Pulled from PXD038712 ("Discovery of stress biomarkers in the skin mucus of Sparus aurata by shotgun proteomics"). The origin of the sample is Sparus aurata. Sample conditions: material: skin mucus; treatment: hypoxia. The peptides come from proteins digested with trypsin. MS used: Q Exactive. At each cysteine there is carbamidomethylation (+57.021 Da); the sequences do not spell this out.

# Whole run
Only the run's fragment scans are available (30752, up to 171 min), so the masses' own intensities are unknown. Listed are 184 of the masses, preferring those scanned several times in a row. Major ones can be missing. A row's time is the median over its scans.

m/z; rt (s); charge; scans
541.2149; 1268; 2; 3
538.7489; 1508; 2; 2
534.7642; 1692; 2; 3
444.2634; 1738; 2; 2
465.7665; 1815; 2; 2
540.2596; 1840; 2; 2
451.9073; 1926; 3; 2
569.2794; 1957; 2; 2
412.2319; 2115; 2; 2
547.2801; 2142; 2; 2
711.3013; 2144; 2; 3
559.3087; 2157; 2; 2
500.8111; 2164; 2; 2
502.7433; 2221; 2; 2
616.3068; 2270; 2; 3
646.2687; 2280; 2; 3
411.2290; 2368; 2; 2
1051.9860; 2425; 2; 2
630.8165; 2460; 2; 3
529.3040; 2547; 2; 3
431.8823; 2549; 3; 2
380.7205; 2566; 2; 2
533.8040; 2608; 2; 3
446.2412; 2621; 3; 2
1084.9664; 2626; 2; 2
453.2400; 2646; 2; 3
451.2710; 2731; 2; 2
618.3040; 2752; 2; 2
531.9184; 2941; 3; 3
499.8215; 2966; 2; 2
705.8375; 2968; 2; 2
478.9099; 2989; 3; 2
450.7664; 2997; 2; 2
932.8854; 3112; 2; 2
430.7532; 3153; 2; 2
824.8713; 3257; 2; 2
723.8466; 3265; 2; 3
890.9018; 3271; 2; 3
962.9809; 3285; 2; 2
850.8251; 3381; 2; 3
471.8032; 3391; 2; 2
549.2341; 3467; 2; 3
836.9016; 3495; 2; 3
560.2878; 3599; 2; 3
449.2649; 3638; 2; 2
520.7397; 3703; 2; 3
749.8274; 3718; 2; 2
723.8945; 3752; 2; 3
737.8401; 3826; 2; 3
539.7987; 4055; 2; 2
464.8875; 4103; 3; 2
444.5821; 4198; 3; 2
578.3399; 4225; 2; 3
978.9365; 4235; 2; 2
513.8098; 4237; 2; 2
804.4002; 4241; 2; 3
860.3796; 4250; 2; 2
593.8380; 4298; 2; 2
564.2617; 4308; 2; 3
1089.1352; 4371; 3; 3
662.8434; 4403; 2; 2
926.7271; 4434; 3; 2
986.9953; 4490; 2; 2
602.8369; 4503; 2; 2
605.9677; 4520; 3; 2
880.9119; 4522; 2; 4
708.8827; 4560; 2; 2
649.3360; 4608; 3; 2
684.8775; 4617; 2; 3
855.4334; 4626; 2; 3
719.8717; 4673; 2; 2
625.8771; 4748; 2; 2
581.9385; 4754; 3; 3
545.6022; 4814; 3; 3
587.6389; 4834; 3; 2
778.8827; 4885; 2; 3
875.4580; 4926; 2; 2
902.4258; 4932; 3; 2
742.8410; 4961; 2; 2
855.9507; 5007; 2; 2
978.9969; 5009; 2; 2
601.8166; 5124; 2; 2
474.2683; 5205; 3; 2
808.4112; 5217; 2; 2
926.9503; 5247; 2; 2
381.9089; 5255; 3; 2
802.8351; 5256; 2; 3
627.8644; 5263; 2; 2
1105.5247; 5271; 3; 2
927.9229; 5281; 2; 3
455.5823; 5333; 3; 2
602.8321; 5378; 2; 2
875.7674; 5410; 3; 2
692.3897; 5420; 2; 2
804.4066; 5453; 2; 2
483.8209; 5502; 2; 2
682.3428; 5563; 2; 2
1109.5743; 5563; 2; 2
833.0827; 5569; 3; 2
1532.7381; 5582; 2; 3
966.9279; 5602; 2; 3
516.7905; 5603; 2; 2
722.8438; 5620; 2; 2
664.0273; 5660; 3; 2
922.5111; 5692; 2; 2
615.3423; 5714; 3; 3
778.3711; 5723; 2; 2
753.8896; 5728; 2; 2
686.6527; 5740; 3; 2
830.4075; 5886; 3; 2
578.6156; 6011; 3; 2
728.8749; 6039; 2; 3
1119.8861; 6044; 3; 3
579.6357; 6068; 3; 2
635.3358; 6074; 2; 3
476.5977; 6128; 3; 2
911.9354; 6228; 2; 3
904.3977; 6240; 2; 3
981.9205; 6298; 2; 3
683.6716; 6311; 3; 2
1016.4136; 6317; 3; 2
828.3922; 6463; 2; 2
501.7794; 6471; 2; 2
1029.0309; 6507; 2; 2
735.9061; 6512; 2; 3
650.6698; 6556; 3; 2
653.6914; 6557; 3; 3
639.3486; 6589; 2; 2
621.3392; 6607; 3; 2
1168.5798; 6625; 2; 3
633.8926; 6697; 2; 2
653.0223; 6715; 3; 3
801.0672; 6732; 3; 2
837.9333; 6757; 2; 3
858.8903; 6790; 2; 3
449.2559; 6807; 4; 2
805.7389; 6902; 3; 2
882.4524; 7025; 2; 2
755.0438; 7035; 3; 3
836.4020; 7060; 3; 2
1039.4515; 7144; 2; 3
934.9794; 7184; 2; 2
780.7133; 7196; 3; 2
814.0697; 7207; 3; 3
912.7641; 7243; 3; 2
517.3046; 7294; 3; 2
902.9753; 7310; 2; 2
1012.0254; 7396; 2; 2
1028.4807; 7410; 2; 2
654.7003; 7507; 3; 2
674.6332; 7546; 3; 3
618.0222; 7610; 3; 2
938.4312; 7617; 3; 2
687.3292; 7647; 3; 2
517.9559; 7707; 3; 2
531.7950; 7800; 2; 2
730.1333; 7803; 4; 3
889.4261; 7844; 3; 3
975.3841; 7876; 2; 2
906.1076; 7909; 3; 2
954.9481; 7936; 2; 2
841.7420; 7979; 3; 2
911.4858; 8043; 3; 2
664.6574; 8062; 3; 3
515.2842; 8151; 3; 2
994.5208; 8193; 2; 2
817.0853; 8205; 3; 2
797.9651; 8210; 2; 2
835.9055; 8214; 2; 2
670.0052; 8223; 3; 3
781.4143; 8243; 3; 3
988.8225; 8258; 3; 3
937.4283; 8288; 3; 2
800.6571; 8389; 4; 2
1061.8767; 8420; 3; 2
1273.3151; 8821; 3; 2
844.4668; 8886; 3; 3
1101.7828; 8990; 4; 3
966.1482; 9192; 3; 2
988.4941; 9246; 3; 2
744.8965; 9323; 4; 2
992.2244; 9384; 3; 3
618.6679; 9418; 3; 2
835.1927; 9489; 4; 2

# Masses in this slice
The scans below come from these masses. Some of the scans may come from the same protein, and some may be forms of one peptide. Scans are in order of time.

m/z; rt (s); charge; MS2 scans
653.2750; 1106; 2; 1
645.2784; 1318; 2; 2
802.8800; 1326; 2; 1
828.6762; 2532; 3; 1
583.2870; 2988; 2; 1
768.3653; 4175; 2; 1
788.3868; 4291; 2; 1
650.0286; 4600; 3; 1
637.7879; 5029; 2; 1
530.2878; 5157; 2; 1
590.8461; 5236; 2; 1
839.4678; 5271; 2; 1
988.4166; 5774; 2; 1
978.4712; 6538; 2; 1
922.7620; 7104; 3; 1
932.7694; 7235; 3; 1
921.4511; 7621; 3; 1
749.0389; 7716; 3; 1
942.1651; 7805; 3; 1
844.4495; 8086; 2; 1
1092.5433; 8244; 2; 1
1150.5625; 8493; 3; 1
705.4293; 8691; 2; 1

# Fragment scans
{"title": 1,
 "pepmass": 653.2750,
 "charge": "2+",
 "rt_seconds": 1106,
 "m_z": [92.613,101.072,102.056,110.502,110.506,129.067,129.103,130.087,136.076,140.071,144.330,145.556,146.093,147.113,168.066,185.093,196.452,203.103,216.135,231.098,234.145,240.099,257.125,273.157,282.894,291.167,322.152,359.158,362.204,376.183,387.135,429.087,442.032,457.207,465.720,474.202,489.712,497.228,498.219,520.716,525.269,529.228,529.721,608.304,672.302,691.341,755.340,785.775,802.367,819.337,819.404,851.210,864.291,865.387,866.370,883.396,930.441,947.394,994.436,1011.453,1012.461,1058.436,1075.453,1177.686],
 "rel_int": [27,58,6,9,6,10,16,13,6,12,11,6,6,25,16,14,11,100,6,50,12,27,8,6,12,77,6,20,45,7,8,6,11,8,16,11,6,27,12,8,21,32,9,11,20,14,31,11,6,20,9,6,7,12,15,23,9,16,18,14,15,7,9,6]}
Matches:
1. TEQQM[Oxidation]M[Oxidation]YAGSK [secure, 99%]
Source protein: Glia maturation factor (gmfg, A0A671UPP9)
Identified fragments: 101.072 [immonium Q]; 102.056 [immonium E]; 129.067 [internal AG]; 129.103 [y1-H2O]; 130.087 [y1-NH3]; 136.076 [immonium Y]; 147.113 [y1]; 203.103 [a2]; 216.135 [y2-H2O]; 231.098 [b2]; 234.145 [y2]; 257.125 [internal QQ]; 273.157 [y3-H2O]; 291.167 [y3]; 359.158 [b3]; 362.204 [y4]; 474.202 [y8 2+]; 525.269 [y5]; 529.228 [y9-H2O 2+]; 529.721 [y9-NH3 2+]; 608.304 [y6-CH4SO]; 672.302 [y6]; 755.340 [y7-CH4SO]; 819.337 [y7]; 883.396 [y8-CH4SO]; 947.394 [y8]; 1011.453 [y9-CH4SO]; 1012.461 [y9-CH4SO iso1]; 1058.436 [y9-NH3]; 1075.453 [y9]

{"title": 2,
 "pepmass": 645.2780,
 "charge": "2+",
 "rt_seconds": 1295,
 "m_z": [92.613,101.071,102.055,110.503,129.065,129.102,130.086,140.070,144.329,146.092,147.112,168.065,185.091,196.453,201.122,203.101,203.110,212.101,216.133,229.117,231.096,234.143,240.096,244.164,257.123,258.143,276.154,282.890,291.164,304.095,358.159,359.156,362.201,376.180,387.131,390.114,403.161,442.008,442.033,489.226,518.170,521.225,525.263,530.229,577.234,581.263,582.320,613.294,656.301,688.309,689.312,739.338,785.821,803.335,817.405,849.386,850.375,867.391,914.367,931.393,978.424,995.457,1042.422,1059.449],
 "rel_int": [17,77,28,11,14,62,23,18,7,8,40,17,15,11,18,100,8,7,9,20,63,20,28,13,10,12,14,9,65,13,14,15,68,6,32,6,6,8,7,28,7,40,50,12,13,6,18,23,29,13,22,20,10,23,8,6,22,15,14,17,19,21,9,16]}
Relative to scan 1, the neutral mass is about 15.99 Da lighter. The peaks in common include scan 1's b2, b3, y1, y2, y3, y4 and y5. Shifted by that mass: that scan's y6 to 656.301, y7 to 803.335, y8 to 931.393, y9 to 1059.449.
Matches:
1. TEQQM[Oxidation]MYAGSK [probable, 95%]
Source protein: Glia maturation factor (gmfg, A0A671UPP9)
Identified fragments: 101.071 [immonium Q]; 102.055 [immonium E]; 129.065 [internal AG]; 129.102 [y1-H2O]; 130.086 [y1-NH3]; 147.112 [y1]; 203.101 [a2]; 216.133 [y2-H2O]; 231.096 [b2]; 234.143 [y2]; 257.123 [internal QQ]; 291.164 [y3]; 359.156 [b3]; 362.201 [y4]; 521.225 [y9-H2O 2+]; 525.263 [y5]; 530.229 [y9 2+]; 656.301 [y6]; 739.338 [y7-CH4SO]; 803.335 [y7]; 867.391 [y8-CH4SO]; 914.367 [y8-NH3]; 931.393 [y8]; 995.457 [y9-CH4SO]; 1042.422 [y9-NH3]; 1059.449 [y9]

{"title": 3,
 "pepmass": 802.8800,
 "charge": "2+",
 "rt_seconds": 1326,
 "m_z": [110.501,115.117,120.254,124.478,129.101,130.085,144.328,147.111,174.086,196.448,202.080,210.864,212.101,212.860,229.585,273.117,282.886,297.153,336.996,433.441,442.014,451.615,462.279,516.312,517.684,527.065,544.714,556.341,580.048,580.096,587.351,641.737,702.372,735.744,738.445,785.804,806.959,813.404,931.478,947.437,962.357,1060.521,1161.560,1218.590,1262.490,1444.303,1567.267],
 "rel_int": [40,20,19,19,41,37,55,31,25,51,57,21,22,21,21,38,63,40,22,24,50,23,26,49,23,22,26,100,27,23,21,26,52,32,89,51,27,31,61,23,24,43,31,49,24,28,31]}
Matches:
1. NSANGTETQGEAGAGIK [secure, 99%]
Source protein: GC-rich sequence DNA-binding factor 2 (gcfc2, A0A671UZV8)
Identified fragments: 129.101 [y1-H2O]; 130.085 [y1-NH3]; 147.111 [y1]; 174.086 [a2]; 202.080 [b2]; 273.117 [b3]; 516.312 [y6]; 702.372 [y8]; 813.404 [y9-NH3]; 931.478 [y10]; 1060.521 [y11]; 1161.560 [y12]; 1218.590 [y13]

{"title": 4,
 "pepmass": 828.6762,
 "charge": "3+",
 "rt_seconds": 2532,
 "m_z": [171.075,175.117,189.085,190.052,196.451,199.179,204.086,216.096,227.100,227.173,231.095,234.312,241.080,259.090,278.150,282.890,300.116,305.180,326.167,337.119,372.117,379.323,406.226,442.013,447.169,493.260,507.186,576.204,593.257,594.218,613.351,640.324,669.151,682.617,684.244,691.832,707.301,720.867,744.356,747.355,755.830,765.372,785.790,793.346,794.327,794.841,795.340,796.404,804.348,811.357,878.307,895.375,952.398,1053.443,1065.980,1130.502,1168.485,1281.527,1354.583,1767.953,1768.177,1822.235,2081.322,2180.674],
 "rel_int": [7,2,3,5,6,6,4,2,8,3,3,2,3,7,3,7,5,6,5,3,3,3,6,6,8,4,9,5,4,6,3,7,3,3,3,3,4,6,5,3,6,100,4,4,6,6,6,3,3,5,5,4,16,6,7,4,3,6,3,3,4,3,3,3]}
Matches:
1. STEEMEGNPEVNNTGTSNGEEMK [secure, 99%]
Source protein: Mono-ADP ribosylhydrolase 2 (macrod2, A0A671YPJ0)
Identified fragments: 171.075 [b2-H2O]; 189.085 [b2]; 278.150 [y2]; 300.116 [b3-H2O]; 326.167 [internal PEV]; 447.169 [b4]; 593.257 [y5]; 707.301 [y6]; 794.327 [y7]; 794.841 [y15-H2O 2+]; 795.340 [y15-NH3 2+]; 878.307 [b8]; 895.375 [y8]; 952.398 [y9]; 1053.443 [y10]; 1281.527 [y12]

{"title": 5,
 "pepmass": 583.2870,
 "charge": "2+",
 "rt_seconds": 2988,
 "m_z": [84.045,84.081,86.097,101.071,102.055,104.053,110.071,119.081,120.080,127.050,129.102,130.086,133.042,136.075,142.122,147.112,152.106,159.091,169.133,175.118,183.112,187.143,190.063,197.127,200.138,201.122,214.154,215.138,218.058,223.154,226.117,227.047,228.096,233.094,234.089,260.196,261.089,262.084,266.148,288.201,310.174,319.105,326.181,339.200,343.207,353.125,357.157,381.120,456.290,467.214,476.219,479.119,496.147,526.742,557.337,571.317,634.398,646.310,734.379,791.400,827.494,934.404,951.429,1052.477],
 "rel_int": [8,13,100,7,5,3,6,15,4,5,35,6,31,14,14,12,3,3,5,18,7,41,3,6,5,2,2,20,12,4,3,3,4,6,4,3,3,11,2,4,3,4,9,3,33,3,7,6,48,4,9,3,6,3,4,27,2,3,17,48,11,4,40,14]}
Matches:
1. ITCGYDLPAR [secure, 99%]
Source protein: Mono-ADP ribosylhydrolase 2 (macrod2, A0A671YPJ0)
Identified fragments: 86.097 [immonium L/I]; 133.042 [immonium C(cam)]; 136.075 [immonium Y]; 175.118 [y1]; 187.143 [a2]; 190.063 [internal CG-CO]; 197.127 [b2-H2O]; 215.138 [b2]; 218.058 [internal CG]; 234.089 [internal TC-CO]; 262.084 [internal TC]; 319.105 [internal TCG]; 326.181 [y3-NH3]; 343.207 [y3]; 357.157 [b3-H2O]; 381.120 [internal CGY]; 456.290 [y4]; 467.214 [y8-H2O 2+]; 476.219 [y8 2+]; 496.147 [internal CGYD]; 526.742 [y9 2+]; 571.317 [y5]; 734.379 [y6]; 791.400 [y7]; 934.404 [y8-NH3]; 951.429 [y8]; 1052.477 [y9]

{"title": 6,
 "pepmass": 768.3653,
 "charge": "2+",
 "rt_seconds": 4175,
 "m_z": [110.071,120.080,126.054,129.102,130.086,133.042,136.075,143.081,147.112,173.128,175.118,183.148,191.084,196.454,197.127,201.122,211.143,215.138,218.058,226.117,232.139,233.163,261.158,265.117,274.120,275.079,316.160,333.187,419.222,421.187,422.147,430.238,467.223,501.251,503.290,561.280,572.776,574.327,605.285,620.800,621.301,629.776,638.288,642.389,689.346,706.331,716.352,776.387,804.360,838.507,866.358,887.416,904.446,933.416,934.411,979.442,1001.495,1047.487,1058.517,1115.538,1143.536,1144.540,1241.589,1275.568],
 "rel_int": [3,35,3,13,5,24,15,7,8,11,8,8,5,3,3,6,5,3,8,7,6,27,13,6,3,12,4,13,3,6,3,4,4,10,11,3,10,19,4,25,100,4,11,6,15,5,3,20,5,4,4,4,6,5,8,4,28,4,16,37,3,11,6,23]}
Matches:
1. FLCGGPQSDAGLTGR [secure, 99%]
Source protein: S-adenosylmethionine synthase (mat2al, A0A671WRS4)
Identified fragments: 120.080 [immonium F]; 133.042 [immonium C(cam)]; 175.118 [y1]; 197.127 [internal LT-H2O]; 215.138 [internal LT]; 218.058 [internal CG]; 226.117 [internal PQ]; 232.139 [y2]; 233.163 [a2]; 261.158 [b2]; 274.120 [internal LC]; 275.079 [internal CGG]; 316.160 [y3-NH3]; 333.187 [y3]; 421.187 [b3]; 501.251 [y10 2+]; 503.290 [y5]; 574.327 [y6]; 629.776 [y13-NH3 2+]; 638.288 [y13 2+]; 776.387 [y8]; 887.416 [y9-NH3]; 904.446 [y9]; 1001.495 [y10]; 1058.517 [y11]; 1115.538 [y12]; 1275.568 [y13]

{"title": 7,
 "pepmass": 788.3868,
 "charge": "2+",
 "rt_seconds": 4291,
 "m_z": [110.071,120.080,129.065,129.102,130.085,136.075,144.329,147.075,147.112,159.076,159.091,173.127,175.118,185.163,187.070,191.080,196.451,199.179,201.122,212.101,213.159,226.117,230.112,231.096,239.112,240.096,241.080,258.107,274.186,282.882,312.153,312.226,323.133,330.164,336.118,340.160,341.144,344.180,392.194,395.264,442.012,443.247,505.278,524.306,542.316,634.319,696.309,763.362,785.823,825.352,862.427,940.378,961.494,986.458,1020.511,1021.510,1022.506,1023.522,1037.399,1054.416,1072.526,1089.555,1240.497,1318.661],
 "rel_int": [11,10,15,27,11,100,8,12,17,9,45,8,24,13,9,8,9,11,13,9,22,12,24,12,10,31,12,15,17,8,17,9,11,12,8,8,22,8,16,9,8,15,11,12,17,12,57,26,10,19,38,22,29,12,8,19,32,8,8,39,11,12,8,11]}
Matches:
1. EQTQQVVEELNMK [secure, 99%]
Source protein: Myosin VAb (LOC115586439, A0A671VJL4)
Identified fragments: 129.102 [y1-H2O]; 130.085 [y1-NH3]; 147.112 [y1]; 230.112 [a2]; 240.096 [b2-H2O]; 241.080 [b2-NH3]; 258.107 [b2]; 341.144 [b3-H2O]; 392.194 [y3]; 505.278 [y4]; 634.319 [y5]; 763.362 [y6]; 862.427 [y7]; 961.494 [y8]; 1072.526 [y9-NH3]; 1089.555 [y9]; 1318.661 [y11]

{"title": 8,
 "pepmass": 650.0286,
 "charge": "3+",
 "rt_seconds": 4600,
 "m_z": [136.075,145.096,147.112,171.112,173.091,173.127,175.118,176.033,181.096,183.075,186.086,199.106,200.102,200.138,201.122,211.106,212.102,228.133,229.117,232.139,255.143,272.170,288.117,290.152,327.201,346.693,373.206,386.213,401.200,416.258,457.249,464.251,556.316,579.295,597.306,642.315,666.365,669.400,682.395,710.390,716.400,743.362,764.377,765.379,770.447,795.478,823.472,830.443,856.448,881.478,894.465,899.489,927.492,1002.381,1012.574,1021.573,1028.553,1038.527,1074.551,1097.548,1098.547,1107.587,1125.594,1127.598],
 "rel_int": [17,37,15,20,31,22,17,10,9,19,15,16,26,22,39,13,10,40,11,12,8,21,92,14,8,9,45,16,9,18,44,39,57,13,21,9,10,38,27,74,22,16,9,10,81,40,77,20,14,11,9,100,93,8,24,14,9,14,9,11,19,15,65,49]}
Matches:
1. NRQPTIIPTPNSNVAIGR [secure, 99%]
Source protein: Metalloendopeptidase (LOC115580129, A0A671UL10)
Identified fragments: 175.118 [y1]; 232.139 [y2]; 290.152 [b5-H2O 2+]; 346.693 [b6-H2O 2+]; 416.258 [y4]; 464.251 [y9 2+]; 579.295 [b5-H2O]; 597.306 [b5]; 682.395 [a6]; 710.390 [b6]; 716.400 [y7]; 795.478 [a7]; 823.472 [b7]; 830.443 [y8]; 927.492 [y9]; 1021.573 [b9]; 1107.587 [y11-H2O]; 1125.594 [y11]
Probable second peptide in the scan: VQASLSANTFAITGHAETK, charge 3, m/z 649.34; its peaks: 147.112 [y1]; 228.133 [b2]; 642.315 [y6]; 743.362 [y7]; 856.448 [y8]; 1074.551 [y10]

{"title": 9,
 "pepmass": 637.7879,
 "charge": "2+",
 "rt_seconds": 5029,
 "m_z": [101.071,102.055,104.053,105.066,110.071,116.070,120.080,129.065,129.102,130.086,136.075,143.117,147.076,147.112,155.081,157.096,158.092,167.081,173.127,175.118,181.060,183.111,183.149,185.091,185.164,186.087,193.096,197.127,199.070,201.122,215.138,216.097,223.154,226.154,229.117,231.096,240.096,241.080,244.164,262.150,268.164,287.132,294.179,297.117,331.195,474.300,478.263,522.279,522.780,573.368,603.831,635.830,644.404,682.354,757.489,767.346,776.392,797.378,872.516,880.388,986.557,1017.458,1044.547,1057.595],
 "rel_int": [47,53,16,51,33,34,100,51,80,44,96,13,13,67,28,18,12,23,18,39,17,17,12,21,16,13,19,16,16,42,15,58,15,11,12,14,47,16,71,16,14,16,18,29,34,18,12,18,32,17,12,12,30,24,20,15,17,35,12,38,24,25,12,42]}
Matches:
1. EQGYDGFFSPK [secure, 99%]
Source protein: poly(A)-specific ribonuclease (CNOT6, A0A671WRX2)
Identified fragments: 101.071 [immonium Q]; 102.055 [a1]; 120.080 [immonium F]; 129.102 [y1-H2O]; 130.086 [y1-NH3]; 136.075 [immonium Y]; 147.112 [y1]; 226.154 [y2-H2O]; 240.096 [b2-H2O]; 241.080 [b2-NH3]; 244.164 [y2]; 287.132 [a3]; 297.117 [b3-H2O]; 331.195 [y3]; 478.263 [y4]; 682.354 [y6]; 797.378 [y7]; 1017.458 [y9]

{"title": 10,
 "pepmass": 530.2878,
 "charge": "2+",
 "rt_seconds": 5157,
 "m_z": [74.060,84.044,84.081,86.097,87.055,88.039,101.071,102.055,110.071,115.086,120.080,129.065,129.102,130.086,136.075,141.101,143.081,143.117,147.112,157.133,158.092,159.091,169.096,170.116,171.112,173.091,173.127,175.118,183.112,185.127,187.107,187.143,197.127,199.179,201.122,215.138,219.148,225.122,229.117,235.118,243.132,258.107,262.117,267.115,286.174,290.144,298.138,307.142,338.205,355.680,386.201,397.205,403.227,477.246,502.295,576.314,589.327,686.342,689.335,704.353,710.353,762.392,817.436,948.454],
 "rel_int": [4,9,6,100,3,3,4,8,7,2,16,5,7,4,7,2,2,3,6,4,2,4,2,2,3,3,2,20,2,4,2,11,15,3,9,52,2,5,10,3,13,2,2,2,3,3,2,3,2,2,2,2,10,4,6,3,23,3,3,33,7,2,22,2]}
Matches:
1. EIIDSVLDR [secure, 99%]
Source protein: a variant or close relative of Tubulin alpha 4b (LOC115585223, A0A671UXR6)
Identified fragments: 84.044 [immonium E-H2O]; 86.097 [immonium L/I]; 88.039 [immonium D]; 102.055 [a1]; 158.092 [y1-NH3]; 169.096 [internal SV-H2O]; 175.118 [y1]; 187.107 [internal SV]; 201.122 [internal ID-CO]; 215.138 [a2]; 225.122 [b2-H2O]; 229.117 [internal ID]; 243.132 [b2]; 290.144 [y2]; 338.205 [b3-H2O]; 386.201 [y3-NH3]; 403.227 [y3]; 502.295 [y4]; 589.327 [y5]; 686.342 [y6-H2O]; 704.353 [y6]; 817.436 [y7]
Probable second peptide in the scan: LGEWVGLCK, charge 2, m/z 531.28; its peaks: 147.112 [y1]; 171.112 [b2]; 307.142 [y2]; 477.246 [y4]; 576.314 [y5]; 762.392 [y6]; 948.454 [y8]

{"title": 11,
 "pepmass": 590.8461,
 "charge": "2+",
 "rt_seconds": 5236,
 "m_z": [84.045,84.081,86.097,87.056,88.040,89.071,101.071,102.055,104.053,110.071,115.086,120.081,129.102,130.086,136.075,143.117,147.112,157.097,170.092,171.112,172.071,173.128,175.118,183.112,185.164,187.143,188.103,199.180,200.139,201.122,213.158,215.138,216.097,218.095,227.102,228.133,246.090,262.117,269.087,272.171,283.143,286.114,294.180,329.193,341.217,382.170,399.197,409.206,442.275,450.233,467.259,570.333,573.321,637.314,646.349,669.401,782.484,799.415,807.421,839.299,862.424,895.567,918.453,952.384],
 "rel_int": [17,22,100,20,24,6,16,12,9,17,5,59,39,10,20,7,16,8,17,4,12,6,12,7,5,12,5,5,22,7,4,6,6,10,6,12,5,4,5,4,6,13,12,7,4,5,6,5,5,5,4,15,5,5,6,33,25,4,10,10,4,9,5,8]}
Matches:
1. NGNLLVQLGPR [secure, 99%]
Source protein: Cullin 7 (CUL7, A0A671YEL9)
Identified fragments: 84.045 [immonium Q-NH3]; 86.097 [immonium L/I]; 87.056 [a1]; 101.071 [immonium Q]; 172.071 [b2]; 175.118 [y1]; 269.087 [b3-NH3]; 272.171 [y2]; 286.114 [b3]; 329.193 [y3]; 341.217 [internal NLL]; 382.170 [b4-NH3]; 399.197 [b4]; 442.275 [y4]; 570.333 [y5]; 669.401 [y6]; 782.484 [y7]; 895.567 [y8]

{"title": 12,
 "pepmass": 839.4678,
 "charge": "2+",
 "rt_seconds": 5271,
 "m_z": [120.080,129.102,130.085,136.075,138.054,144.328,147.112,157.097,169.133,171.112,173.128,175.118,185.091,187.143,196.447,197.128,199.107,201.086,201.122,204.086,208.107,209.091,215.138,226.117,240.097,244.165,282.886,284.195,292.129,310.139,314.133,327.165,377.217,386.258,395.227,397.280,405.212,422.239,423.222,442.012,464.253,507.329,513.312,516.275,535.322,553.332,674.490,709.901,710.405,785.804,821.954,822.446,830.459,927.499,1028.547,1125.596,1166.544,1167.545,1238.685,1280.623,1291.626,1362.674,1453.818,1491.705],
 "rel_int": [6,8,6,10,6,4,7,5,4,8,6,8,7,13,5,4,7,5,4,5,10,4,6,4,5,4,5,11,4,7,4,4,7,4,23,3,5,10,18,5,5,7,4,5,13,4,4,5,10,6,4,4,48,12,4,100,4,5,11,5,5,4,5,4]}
Relative to scan 8, this peptide measures about 270.14 Da lighter. The peaks in common include scan 8's y1, y9, y9 2+ and y11. Shifted by that mass: that scan's b5 to 327.165 (b3 here), b7 to 553.332 (b5 here).
Matches:
1. QPTIIPTPNSNVAIGR [secure, 99%]
Source protein: Metalloendopeptidase (LOC115580129, A0A671UL10)
Identified fragments: 171.112 [internal VA]; 175.118 [y1]; 187.143 [internal TI-CO]; 197.128 [internal TI-H2O]; 199.107 [internal PT]; 208.107 [b2-H2O]; 209.091 [b2-NH3]; 215.138 [internal TI]; 226.117 [b2]; 284.195 [internal VAI]; 310.139 [b3-NH3]; 327.165 [b3]; 422.239 [b4-H2O]; 423.222 [b4-NH3]; 464.253 [y9 2+]; 535.322 [b5-H2O]; 553.332 [b5]; 927.499 [y9]; 1028.547 [y10]; 1125.596 [y11]; 1238.685 [y12]

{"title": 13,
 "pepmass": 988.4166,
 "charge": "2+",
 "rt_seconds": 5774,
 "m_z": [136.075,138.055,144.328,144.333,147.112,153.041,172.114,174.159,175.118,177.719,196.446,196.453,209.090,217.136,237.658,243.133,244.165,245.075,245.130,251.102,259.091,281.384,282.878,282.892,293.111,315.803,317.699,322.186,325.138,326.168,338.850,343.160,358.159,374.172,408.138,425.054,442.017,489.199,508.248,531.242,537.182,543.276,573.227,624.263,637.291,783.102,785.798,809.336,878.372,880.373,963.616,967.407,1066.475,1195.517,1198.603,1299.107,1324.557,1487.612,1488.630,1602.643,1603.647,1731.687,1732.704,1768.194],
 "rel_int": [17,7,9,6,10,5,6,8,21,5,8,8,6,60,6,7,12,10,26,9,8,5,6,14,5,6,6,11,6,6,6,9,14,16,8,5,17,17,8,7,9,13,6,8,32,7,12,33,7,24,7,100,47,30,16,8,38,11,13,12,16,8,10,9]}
Matches:
1. MLEDYEEVSAGDEGEFR [secure, 99%]
Source protein: Cullin 7 (CUL7, A0A671YEL9)
Identified fragments: 136.075 [immonium Y]; 175.118 [y1]; 217.136 [a2]; 243.133 [internal LE]; 245.075 [internal ED]; 245.130 [b2]; 259.091 [internal EE]; 293.111 [internal YE]; 322.186 [y2]; 358.159 [internal LED]; 374.172 [b3]; 408.138 [internal EDY]; 489.199 [b4]; 508.248 [y4]; 537.182 [internal EDYE]; 637.291 [y5]; 809.336 [y7]; 880.373 [y8]; 967.407 [y9]; 1066.475 [y10]; 1195.517 [y11]; 1324.557 [y12]; 1487.612 [y13]; 1602.643 [y14]; 1603.647 [y14 iso1]; 1731.687 [y15]; 1732.704 [y15 iso1]

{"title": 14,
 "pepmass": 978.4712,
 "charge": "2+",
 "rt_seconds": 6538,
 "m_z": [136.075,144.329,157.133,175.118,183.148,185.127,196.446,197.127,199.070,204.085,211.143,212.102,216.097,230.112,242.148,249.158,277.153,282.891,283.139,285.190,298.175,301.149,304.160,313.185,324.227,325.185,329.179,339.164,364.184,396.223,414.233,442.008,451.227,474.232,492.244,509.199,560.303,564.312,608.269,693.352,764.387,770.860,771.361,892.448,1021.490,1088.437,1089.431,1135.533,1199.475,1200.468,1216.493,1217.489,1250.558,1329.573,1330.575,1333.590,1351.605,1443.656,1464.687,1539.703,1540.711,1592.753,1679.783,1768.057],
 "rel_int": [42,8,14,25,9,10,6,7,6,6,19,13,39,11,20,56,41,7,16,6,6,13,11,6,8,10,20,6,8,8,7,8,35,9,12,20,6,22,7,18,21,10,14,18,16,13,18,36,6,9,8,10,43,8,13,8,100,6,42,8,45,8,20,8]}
Matches:
1. YLSQLTDNEQAEIFER [secure, 99%]
Source protein: TBC1 domain family member 4 (TBC1D4, A0A671USY2)
Identified fragments: 136.075 [immonium Y]; 175.118 [y1]; 216.097 [internal SQ]; 249.158 [a2]; 277.153 [b2]; 304.160 [y2]; 329.179 [internal LSQ]; 364.184 [b3]; 451.227 [y3]; 474.232 [b4-H2O]; 492.244 [b4]; 564.312 [y4]; 693.352 [y5]; 764.387 [y6]; 892.448 [y7]; 1021.490 [y8]; 1135.533 [y9]; 1250.558 [y10]; 1333.590 [y11-H2O]; 1351.605 [y11]; 1464.687 [y12]; 1592.753 [y13]; 1679.783 [y14]
Probable second peptide in the scan: AIGATPLIQGEYMVSCDK, charge 2, m/z 976.98; its peaks: 185.127 [b2]; 242.148 [b3]; 313.185 [b4]; 414.233 [b5]; 509.199 [y4]; 608.269 [y5]; 1088.437 [y9]; 1216.493 [y10]; 1329.573 [y11]; 1539.703 [y13]

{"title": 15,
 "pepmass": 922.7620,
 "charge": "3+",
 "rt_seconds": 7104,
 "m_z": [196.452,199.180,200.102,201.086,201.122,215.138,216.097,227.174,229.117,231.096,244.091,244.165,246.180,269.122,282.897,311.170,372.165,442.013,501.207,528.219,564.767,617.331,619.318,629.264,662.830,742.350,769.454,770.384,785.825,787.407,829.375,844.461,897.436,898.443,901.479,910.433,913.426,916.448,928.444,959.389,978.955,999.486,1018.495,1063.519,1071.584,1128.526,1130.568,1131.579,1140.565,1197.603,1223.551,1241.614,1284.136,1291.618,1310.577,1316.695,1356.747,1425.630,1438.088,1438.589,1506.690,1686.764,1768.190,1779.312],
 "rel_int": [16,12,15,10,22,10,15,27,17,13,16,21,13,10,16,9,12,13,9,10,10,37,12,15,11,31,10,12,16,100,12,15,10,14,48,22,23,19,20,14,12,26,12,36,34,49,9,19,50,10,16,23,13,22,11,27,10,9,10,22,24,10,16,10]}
Matches:
1. AYHEQLSVAEITNSCFEPANQMVK [probable, 90%]
Source protein: a variant or close relative of Tubulin alpha 4b (LOC115585223, A0A671UXR6)
Identified fragments: 246.180 [y2]; 372.165 [b3]; 501.207 [b4]; 564.767 [b10 2+]; 619.318 [y5]; 629.264 [b5]; 662.830 [b12-H2O 2+]; 742.350 [b6]; 770.384 [y7-NH3]; 787.407 [y7]; 829.375 [b7]; 898.443 [y8-H2O]; 910.433 [b8-H2O]; 916.448 [y8]; 928.444 [b8]; 999.486 [b9]; 1063.519 [y9]; 1128.526 [b10]; 1223.551 [y10]; 1241.614 [b11]; 1310.577 [y11]

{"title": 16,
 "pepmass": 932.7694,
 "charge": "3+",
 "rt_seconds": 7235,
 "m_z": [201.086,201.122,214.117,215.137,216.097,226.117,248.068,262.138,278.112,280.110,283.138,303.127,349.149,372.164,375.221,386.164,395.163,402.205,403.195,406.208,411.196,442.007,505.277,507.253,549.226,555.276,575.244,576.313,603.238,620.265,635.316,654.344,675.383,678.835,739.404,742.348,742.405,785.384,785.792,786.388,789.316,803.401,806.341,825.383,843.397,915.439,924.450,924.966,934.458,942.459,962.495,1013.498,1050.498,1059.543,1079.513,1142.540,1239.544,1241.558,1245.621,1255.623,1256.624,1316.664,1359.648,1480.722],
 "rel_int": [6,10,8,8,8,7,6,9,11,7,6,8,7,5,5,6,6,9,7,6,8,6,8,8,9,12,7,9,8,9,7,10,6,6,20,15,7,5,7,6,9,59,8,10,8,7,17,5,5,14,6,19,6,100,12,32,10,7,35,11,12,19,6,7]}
Matches:
1. AYHEQLTVAEITNSCFEPANQM[Oxidation]VK [secure, 99%]
Source protein: a variant or close relative of Tubulin alpha 4b (LOC115585223, A0A671UXR6)
Identified fragments: 283.138 [internal PAN]; 303.127 [internal TNS]; 372.164 [b3]; 395.163 [internal HEQ]; 402.205 [y7 2+]; 411.196 [internal PANQ]; 507.253 [b9 2+]; 635.316 [y5]; 678.835 [b12 2+]; 739.404 [y7-CH4SO]; 742.348 [b6]; 803.401 [y7]; 825.383 [b7-H2O]; 843.397 [b7]; 924.450 [b8-H2O]; 942.459 [b8]; 1013.498 [b9]; 1079.513 [y9]; 1142.540 [b10]; 1239.544 [y10]; 1255.623 [b11]; 1256.624 [b11 iso1]

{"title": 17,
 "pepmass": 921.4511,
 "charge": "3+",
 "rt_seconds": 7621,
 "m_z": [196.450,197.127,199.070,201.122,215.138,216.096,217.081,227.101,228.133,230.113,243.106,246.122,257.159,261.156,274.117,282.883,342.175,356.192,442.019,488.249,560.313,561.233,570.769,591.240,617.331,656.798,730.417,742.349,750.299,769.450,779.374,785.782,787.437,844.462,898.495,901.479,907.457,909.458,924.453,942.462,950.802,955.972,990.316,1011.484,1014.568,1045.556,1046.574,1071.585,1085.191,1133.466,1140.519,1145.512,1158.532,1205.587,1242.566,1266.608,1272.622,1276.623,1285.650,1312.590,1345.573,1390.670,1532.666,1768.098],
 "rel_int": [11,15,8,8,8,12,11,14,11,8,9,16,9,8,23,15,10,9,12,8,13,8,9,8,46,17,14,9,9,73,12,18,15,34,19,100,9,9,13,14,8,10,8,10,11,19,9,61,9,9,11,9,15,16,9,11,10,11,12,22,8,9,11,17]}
Matches:
1. AYHEQLTVSEITNACFEPANQLVK [probable, 90%]
Source protein: Tubulin alpha 4b (LOC115585223, A0A671UXR6)
Identified fragments: 356.192 [internal NQL]; 570.769 [b10-H2O 2+]; 742.349 [b6]; 769.450 [y7]; 779.374 [b14 2+]; 898.495 [y8]; 924.453 [b8-H2O]; 942.462 [b8]; 1011.484 [b9-H2O]; 1045.556 [y9]; 1140.519 [b10-H2O]; 1158.532 [b10]; 1205.587 [y10]; 1276.623 [y11]; 1390.670 [y12]

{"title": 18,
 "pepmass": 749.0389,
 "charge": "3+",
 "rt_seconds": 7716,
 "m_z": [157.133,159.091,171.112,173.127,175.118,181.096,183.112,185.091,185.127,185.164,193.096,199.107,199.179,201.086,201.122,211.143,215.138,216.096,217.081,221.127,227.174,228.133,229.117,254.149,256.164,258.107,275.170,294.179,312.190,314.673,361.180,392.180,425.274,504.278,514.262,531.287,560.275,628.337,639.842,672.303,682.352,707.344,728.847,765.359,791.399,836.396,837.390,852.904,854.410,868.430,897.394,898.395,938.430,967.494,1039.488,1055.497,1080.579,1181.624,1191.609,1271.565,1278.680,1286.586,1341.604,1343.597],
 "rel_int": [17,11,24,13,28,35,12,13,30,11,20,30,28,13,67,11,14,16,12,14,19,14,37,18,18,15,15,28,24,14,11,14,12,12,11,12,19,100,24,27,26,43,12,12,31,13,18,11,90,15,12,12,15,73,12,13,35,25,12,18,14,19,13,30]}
Matches:
1. LAAEGVTFIGPDTHAIMAMGDK [probable, 90%]
Source protein: Propionyl-CoA carboxylase alpha chain, mitochondrial (PCCA, A0A671W3Z5)
Identified fragments: 157.133 [a2]; 185.127 [b2]; 256.164 [b3]; 672.303 [y13 2+]; 728.847 [y14 2+]; 765.359 [y7]; 836.396 [y8]; 852.904 [y16 2+]; 1286.586 [y12]; 1343.597 [y13]
Probable second peptide in the scan: GYPTLLFFNNGQK, charge 2, m/z 749.89; its peaks: 275.170 [y2]; 560.275 [y5]; 707.344 [y6]; 854.410 [y7]; 967.494 [y8]; 1080.579 [y9]; 1181.624 [y10]; 1278.680 [y11]

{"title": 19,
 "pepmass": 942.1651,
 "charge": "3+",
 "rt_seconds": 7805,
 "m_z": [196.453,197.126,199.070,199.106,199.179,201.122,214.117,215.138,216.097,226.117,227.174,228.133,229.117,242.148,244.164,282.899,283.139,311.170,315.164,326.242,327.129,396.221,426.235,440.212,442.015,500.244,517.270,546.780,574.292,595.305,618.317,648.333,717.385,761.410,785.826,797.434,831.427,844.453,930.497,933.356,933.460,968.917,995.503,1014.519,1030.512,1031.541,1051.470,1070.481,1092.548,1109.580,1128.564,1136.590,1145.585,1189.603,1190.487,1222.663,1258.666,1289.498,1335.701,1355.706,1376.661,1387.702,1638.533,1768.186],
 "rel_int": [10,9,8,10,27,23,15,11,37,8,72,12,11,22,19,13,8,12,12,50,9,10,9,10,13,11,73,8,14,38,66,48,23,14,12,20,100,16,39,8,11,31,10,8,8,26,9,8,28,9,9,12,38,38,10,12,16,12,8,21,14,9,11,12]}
Matches:
1. ILVLGGDEPTNINTELNTVNVTPSASR [secure, 99%]
Source protein: Cullin 7 (CUL7, A0A671YEL9)
Identified fragments: 199.106 [internal PT]; 199.179 [a2]; 201.122 [internal TV]; 214.117 [internal VN]; 216.097 [internal TN]; 227.174 [b2]; 228.133 [internal NI]; 315.164 [internal NTV]; 326.242 [b3]; 426.235 [internal PTNI]; 500.244 [y5-NH3]; 517.270 [y5]; 618.317 [y6]; 717.385 [y7]; 797.434 [b8]; 831.427 [y8]; 930.497 [y9]; 1014.519 [y19 2+]; 1031.541 [y10]; 1092.548 [b11-NH3]; 1109.580 [b11]; 1128.564 [y11-NH3]; 1145.585 [y11]; 1222.663 [b12]; 1258.666 [y12]; 1387.702 [y13]

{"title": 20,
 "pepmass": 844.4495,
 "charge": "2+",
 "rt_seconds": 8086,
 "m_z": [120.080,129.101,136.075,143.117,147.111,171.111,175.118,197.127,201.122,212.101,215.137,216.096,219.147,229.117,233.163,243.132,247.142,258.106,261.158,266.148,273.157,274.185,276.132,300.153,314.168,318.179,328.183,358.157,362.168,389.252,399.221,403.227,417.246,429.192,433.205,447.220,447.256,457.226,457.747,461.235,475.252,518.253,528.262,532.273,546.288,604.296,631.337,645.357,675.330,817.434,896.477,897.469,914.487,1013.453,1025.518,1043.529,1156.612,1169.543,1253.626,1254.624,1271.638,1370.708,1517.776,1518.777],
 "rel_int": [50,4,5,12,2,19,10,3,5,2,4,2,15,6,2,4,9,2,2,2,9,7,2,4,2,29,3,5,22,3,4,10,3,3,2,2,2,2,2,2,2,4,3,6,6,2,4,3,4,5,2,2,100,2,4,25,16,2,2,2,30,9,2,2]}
Matches:
1. AVFVDLEPSVIDEVR [secure, 99%]
Source protein: a variant or close relative of Tubulin alpha 4b (LOC115585223, A0A671UXR6)
Identified fragments: 120.080 [immonium F]; 143.117 [a2]; 171.111 [b2]; 175.118 [y1]; 201.122 [internal DL-CO]; 215.137 [internal LE-CO]; 219.147 [internal VF-CO]; 229.117 [internal DL]; 243.132 [internal LE]; 247.142 [internal VF]; 274.185 [y2]; 318.179 [b3]; 328.183 [internal VDL]; 358.157 [internal DLE]; 362.168 [internal FVD]; 389.252 [a4]; 403.227 [y3]; 417.246 [b4]; 457.226 [internal VDLE]; 457.747 [y8 2+]; 461.235 [internal VFVD]; 475.252 [internal FVDL]; 518.253 [y4]; 532.273 [b5]; 631.337 [y5]; 645.357 [b6]; 817.434 [y7]; 896.477 [y8-H2O]; 897.469 [y8-NH3]; 914.487 [y8]; 1025.518 [y9-H2O]; 1043.529 [y9]; 1156.612 [y10]; 1253.626 [y11-H2O]; 1254.624 [y11-H2O iso1]; 1271.638 [y11]; 1370.708 [y12]; 1517.776 [y13]; 1518.777 [y13 iso1]

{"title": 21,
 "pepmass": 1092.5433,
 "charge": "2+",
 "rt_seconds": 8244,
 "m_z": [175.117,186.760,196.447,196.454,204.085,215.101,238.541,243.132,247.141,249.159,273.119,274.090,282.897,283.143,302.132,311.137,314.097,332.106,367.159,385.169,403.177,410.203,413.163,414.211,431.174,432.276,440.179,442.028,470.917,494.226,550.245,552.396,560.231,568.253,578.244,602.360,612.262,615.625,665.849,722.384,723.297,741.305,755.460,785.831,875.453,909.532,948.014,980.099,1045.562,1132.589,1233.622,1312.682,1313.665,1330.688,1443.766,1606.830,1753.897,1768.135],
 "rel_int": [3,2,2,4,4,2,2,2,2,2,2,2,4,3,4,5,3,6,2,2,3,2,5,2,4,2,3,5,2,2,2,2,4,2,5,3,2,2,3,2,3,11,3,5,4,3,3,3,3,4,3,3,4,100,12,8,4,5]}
Matches:
1. ESDVFYIPTSGLSGENLVTR [secure, 99%]
Source protein: HBS1-like protein (HBS1L, A0A671W8W9)
Identified fragments: 175.117 [y1]; 215.101 [internal DV]; 247.141 [internal VF]; 283.143 [internal FY-CO]; 302.132 [internal SDV]; 311.137 [internal FY]; 314.097 [b3-H2O]; 332.106 [b3]; 403.177 [a4]; 410.203 [internal VFY]; 413.163 [b4-H2O]; 431.174 [b4]; 550.245 [a5]; 560.231 [b5-H2O]; 578.244 [b5]; 602.360 [y5]; 665.849 [y13 2+]; 722.384 [y14 2+]; 723.297 [b6-H2O]; 741.305 [b6]; 875.453 [y8]; 1045.562 [y10]; 1132.589 [y11]; 1233.622 [y12]; 1312.682 [y13-H2O]; 1313.665 [y13-NH3]; 1330.688 [y13]; 1443.766 [y14]; 1606.830 [y15]; 1753.897 [y16]

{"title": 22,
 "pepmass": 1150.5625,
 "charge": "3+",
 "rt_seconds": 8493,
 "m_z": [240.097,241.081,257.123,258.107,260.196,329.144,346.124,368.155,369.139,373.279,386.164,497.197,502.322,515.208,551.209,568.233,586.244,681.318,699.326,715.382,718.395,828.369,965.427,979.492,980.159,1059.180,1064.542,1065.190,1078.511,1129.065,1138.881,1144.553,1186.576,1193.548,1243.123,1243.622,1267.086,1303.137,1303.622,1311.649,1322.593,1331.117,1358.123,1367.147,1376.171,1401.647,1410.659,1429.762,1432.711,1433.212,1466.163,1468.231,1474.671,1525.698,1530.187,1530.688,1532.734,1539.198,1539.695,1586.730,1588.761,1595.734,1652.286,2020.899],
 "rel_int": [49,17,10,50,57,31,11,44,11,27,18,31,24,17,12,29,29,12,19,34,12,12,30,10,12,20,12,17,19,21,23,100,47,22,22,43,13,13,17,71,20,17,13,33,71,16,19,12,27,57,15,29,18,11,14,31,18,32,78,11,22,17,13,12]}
Matches:
1. EQQEAIEHIDEVQNEIDRLNEQASEEILK [secure, 99%]
Source protein: SET nuclear proto-oncogene (seta, A0A671X7Q3)
Identified fragments: 240.097 [b2-H2O]; 241.081 [b2-NH3]; 257.123 [internal QQ]; 258.107 [b2]; 260.196 [y2]; 329.144 [internal QEA]; 346.124 [internal SEE]; 368.155 [b3-H2O]; 369.139 [b3-NH3]; 373.279 [y3]; 386.164 [b3]; 497.197 [b4-H2O]; 502.322 [y4]; 515.208 [b4]; 568.233 [b5-H2O]; 586.244 [b5]; 681.318 [b6-H2O]; 699.326 [b6]; 715.382 [y12 2+]; 718.395 [y6]; 828.369 [b7]; 965.427 [b8]; 1064.542 [y18 2+]; 1078.511 [b9]; 1129.065 [y19 2+]; 1144.553 [p-H2O 3+]; 1186.576 [y20 2+]; 1193.548 [b10]; 1243.123 [y21 2+]; 1243.622 [y21 2+ iso1]; 1267.086 [b21 2+]; 1303.137 [y22-NH3 2+]; 1311.649 [y22 2+]; 1331.117 [b22 2+]; 1358.123 [b23-NH3 2+]; 1376.171 [y23 2+]; 1401.647 [b24-NH3 2+]; 1429.762 [y12]; 1432.711 [y24 2+]; 1433.212 [y24 2+ iso1]; 1466.163 [b25-NH3 2+]; 1468.231 [y25 2+]; 1474.671 [b25 2+]; 1530.187 [b26-H2O 2+]; 1530.688 [b26-NH3 2+]; 1539.198 [b26 2+]; 1539.695 [b26 2+ iso1]; 1586.730 [b27-H2O 2+]; 1595.734 [b27 2+]; 1652.286 [b28 2+]; 2020.899 [b17]

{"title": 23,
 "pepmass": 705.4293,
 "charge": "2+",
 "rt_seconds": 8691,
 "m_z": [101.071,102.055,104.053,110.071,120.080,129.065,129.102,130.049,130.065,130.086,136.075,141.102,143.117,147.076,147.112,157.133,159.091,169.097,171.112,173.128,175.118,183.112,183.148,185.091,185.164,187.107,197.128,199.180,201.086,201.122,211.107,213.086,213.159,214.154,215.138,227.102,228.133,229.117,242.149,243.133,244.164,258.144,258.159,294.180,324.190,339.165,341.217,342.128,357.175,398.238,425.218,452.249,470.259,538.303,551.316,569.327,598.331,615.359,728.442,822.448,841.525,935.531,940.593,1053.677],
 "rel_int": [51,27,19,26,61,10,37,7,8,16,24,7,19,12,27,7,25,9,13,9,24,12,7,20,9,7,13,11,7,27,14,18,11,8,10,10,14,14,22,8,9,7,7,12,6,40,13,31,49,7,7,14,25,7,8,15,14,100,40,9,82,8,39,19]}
Matches:
1. EVQLVLIPPFVR [secure, 99%]
Source protein: TBC1 domain family member 4 (TBC1D4, A0A671USY2)
Identified fragments: 101.071 [immonium Q]; 102.055 [a1]; 120.080 [immonium F]; 175.118 [y1]; 185.164 [internal LV-CO]; 201.122 [a2]; 211.107 [b2-H2O]; 213.159 [internal LV]; 214.154 [internal QL-CO]; 228.133 [internal VQ]; 229.117 [b2]; 242.149 [internal QL]; 339.165 [b3-H2O]; 341.217 [internal VQL]; 357.175 [b3]; 452.249 [b4-H2O]; 470.259 [b4]; 551.316 [b5-H2O]; 569.327 [b5]; 598.331 [y5-NH3]; 615.359 [y5]; 728.442 [y6]; 841.525 [y7]; 940.593 [y8]; 1053.677 [y9]

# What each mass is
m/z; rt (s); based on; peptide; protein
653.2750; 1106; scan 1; TEQQM[Oxidation]M[Oxidation]YAGSK; gmfg
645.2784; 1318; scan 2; TEQQM[Oxidation]MYAGSK; gmfg
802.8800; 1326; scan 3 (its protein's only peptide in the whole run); NSANGTETQGEAGAGIK; gcfc2 (rests on one peptide)
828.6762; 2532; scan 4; STEEMEGNPEVNNTGTSNGEEMK; macrod2
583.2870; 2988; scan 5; ITCGYDLPAR; macrod2
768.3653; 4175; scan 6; FLCGGPQSDAGLTGR; mat2al
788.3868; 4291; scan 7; EQTQQVVEELNMK; Myosin VAb (A0A671VJL4)
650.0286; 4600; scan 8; NRQPTIIPTPNSNVAIGR; Metalloendopeptidase (A0A671UL10)
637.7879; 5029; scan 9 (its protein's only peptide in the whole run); EQGYDGFFSPK; CNOT6 (rests on one peptide)
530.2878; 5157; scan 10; EIIDSVLDR; a variant or close relative of Tubulin alpha 4b (A0A671UXR6)
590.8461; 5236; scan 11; NGNLLVQLGPR; CUL7
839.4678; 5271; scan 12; QPTIIPTPNSNVAIGR; Metalloendopeptidase (A0A671UL10)
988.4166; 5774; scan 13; MLEDYEEVSAGDEGEFR; CUL7
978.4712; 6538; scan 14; YLSQLTDNEQAEIFER; TBC1D4
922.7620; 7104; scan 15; AYHEQLSVAEITNSCFEPANQMVK; a variant or close relative of Tubulin alpha 4b (A0A671UXR6)
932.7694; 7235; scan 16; AYHEQLTVAEITNSCFEPANQM[Oxidation]VK; a variant or close relative of Tubulin alpha 4b (A0A671UXR6)
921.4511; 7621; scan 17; AYHEQLTVSEITNACFEPANQLVK; Tubulin alpha 4b (A0A671UXR6)
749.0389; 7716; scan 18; LAAEGVTFIGPDTHAIMAMGDK; PCCA
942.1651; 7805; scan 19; ILVLGGDEPTNINTELNTVNVTPSASR; CUL7
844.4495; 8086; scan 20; AVFVDLEPSVIDEVR; a variant or close relative of Tubulin alpha 4b (A0A671UXR6)
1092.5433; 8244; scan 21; ESDVFYIPTSGLSGENLVTR; HBS1L
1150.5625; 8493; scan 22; EQQEAIEHIDEVQNEIDRLNEQASEEILK; seta
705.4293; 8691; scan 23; EVQLVLIPPFVR; TBC1D4

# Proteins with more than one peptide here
- Scans 4 and 5: 2 peptides of Mono-ADP ribosylhydrolase 2 (macrod2, A0A671YPJ0). These scans cover residues 124-133 and 378-400 of its 427 residues.
- Scans 8 and 12: 2 peptides of Metalloendopeptidase (LOC115580129, A0A671UL10). These scans cover residues 237-254 of its 319 residues.
- Scans 10, 15, 16, 17 and 20: 5 peptides of Tubulin alpha 4b (LOC115585223, A0A671UXR6) or of its close relatives.
- Scans 11, 13 and 19: 3 peptides of Cullin 7 (CUL7, A0A671YEL9). These scans cover residues 56-66, 508-524 and 1342-1368 of its 2654 residues.
- Scans 14 and 23: 2 peptides of TBC1 domain family member 4 (TBC1D4, A0A671USY2). These scans cover residues 61-72 and 463-478 of its 1183 residues.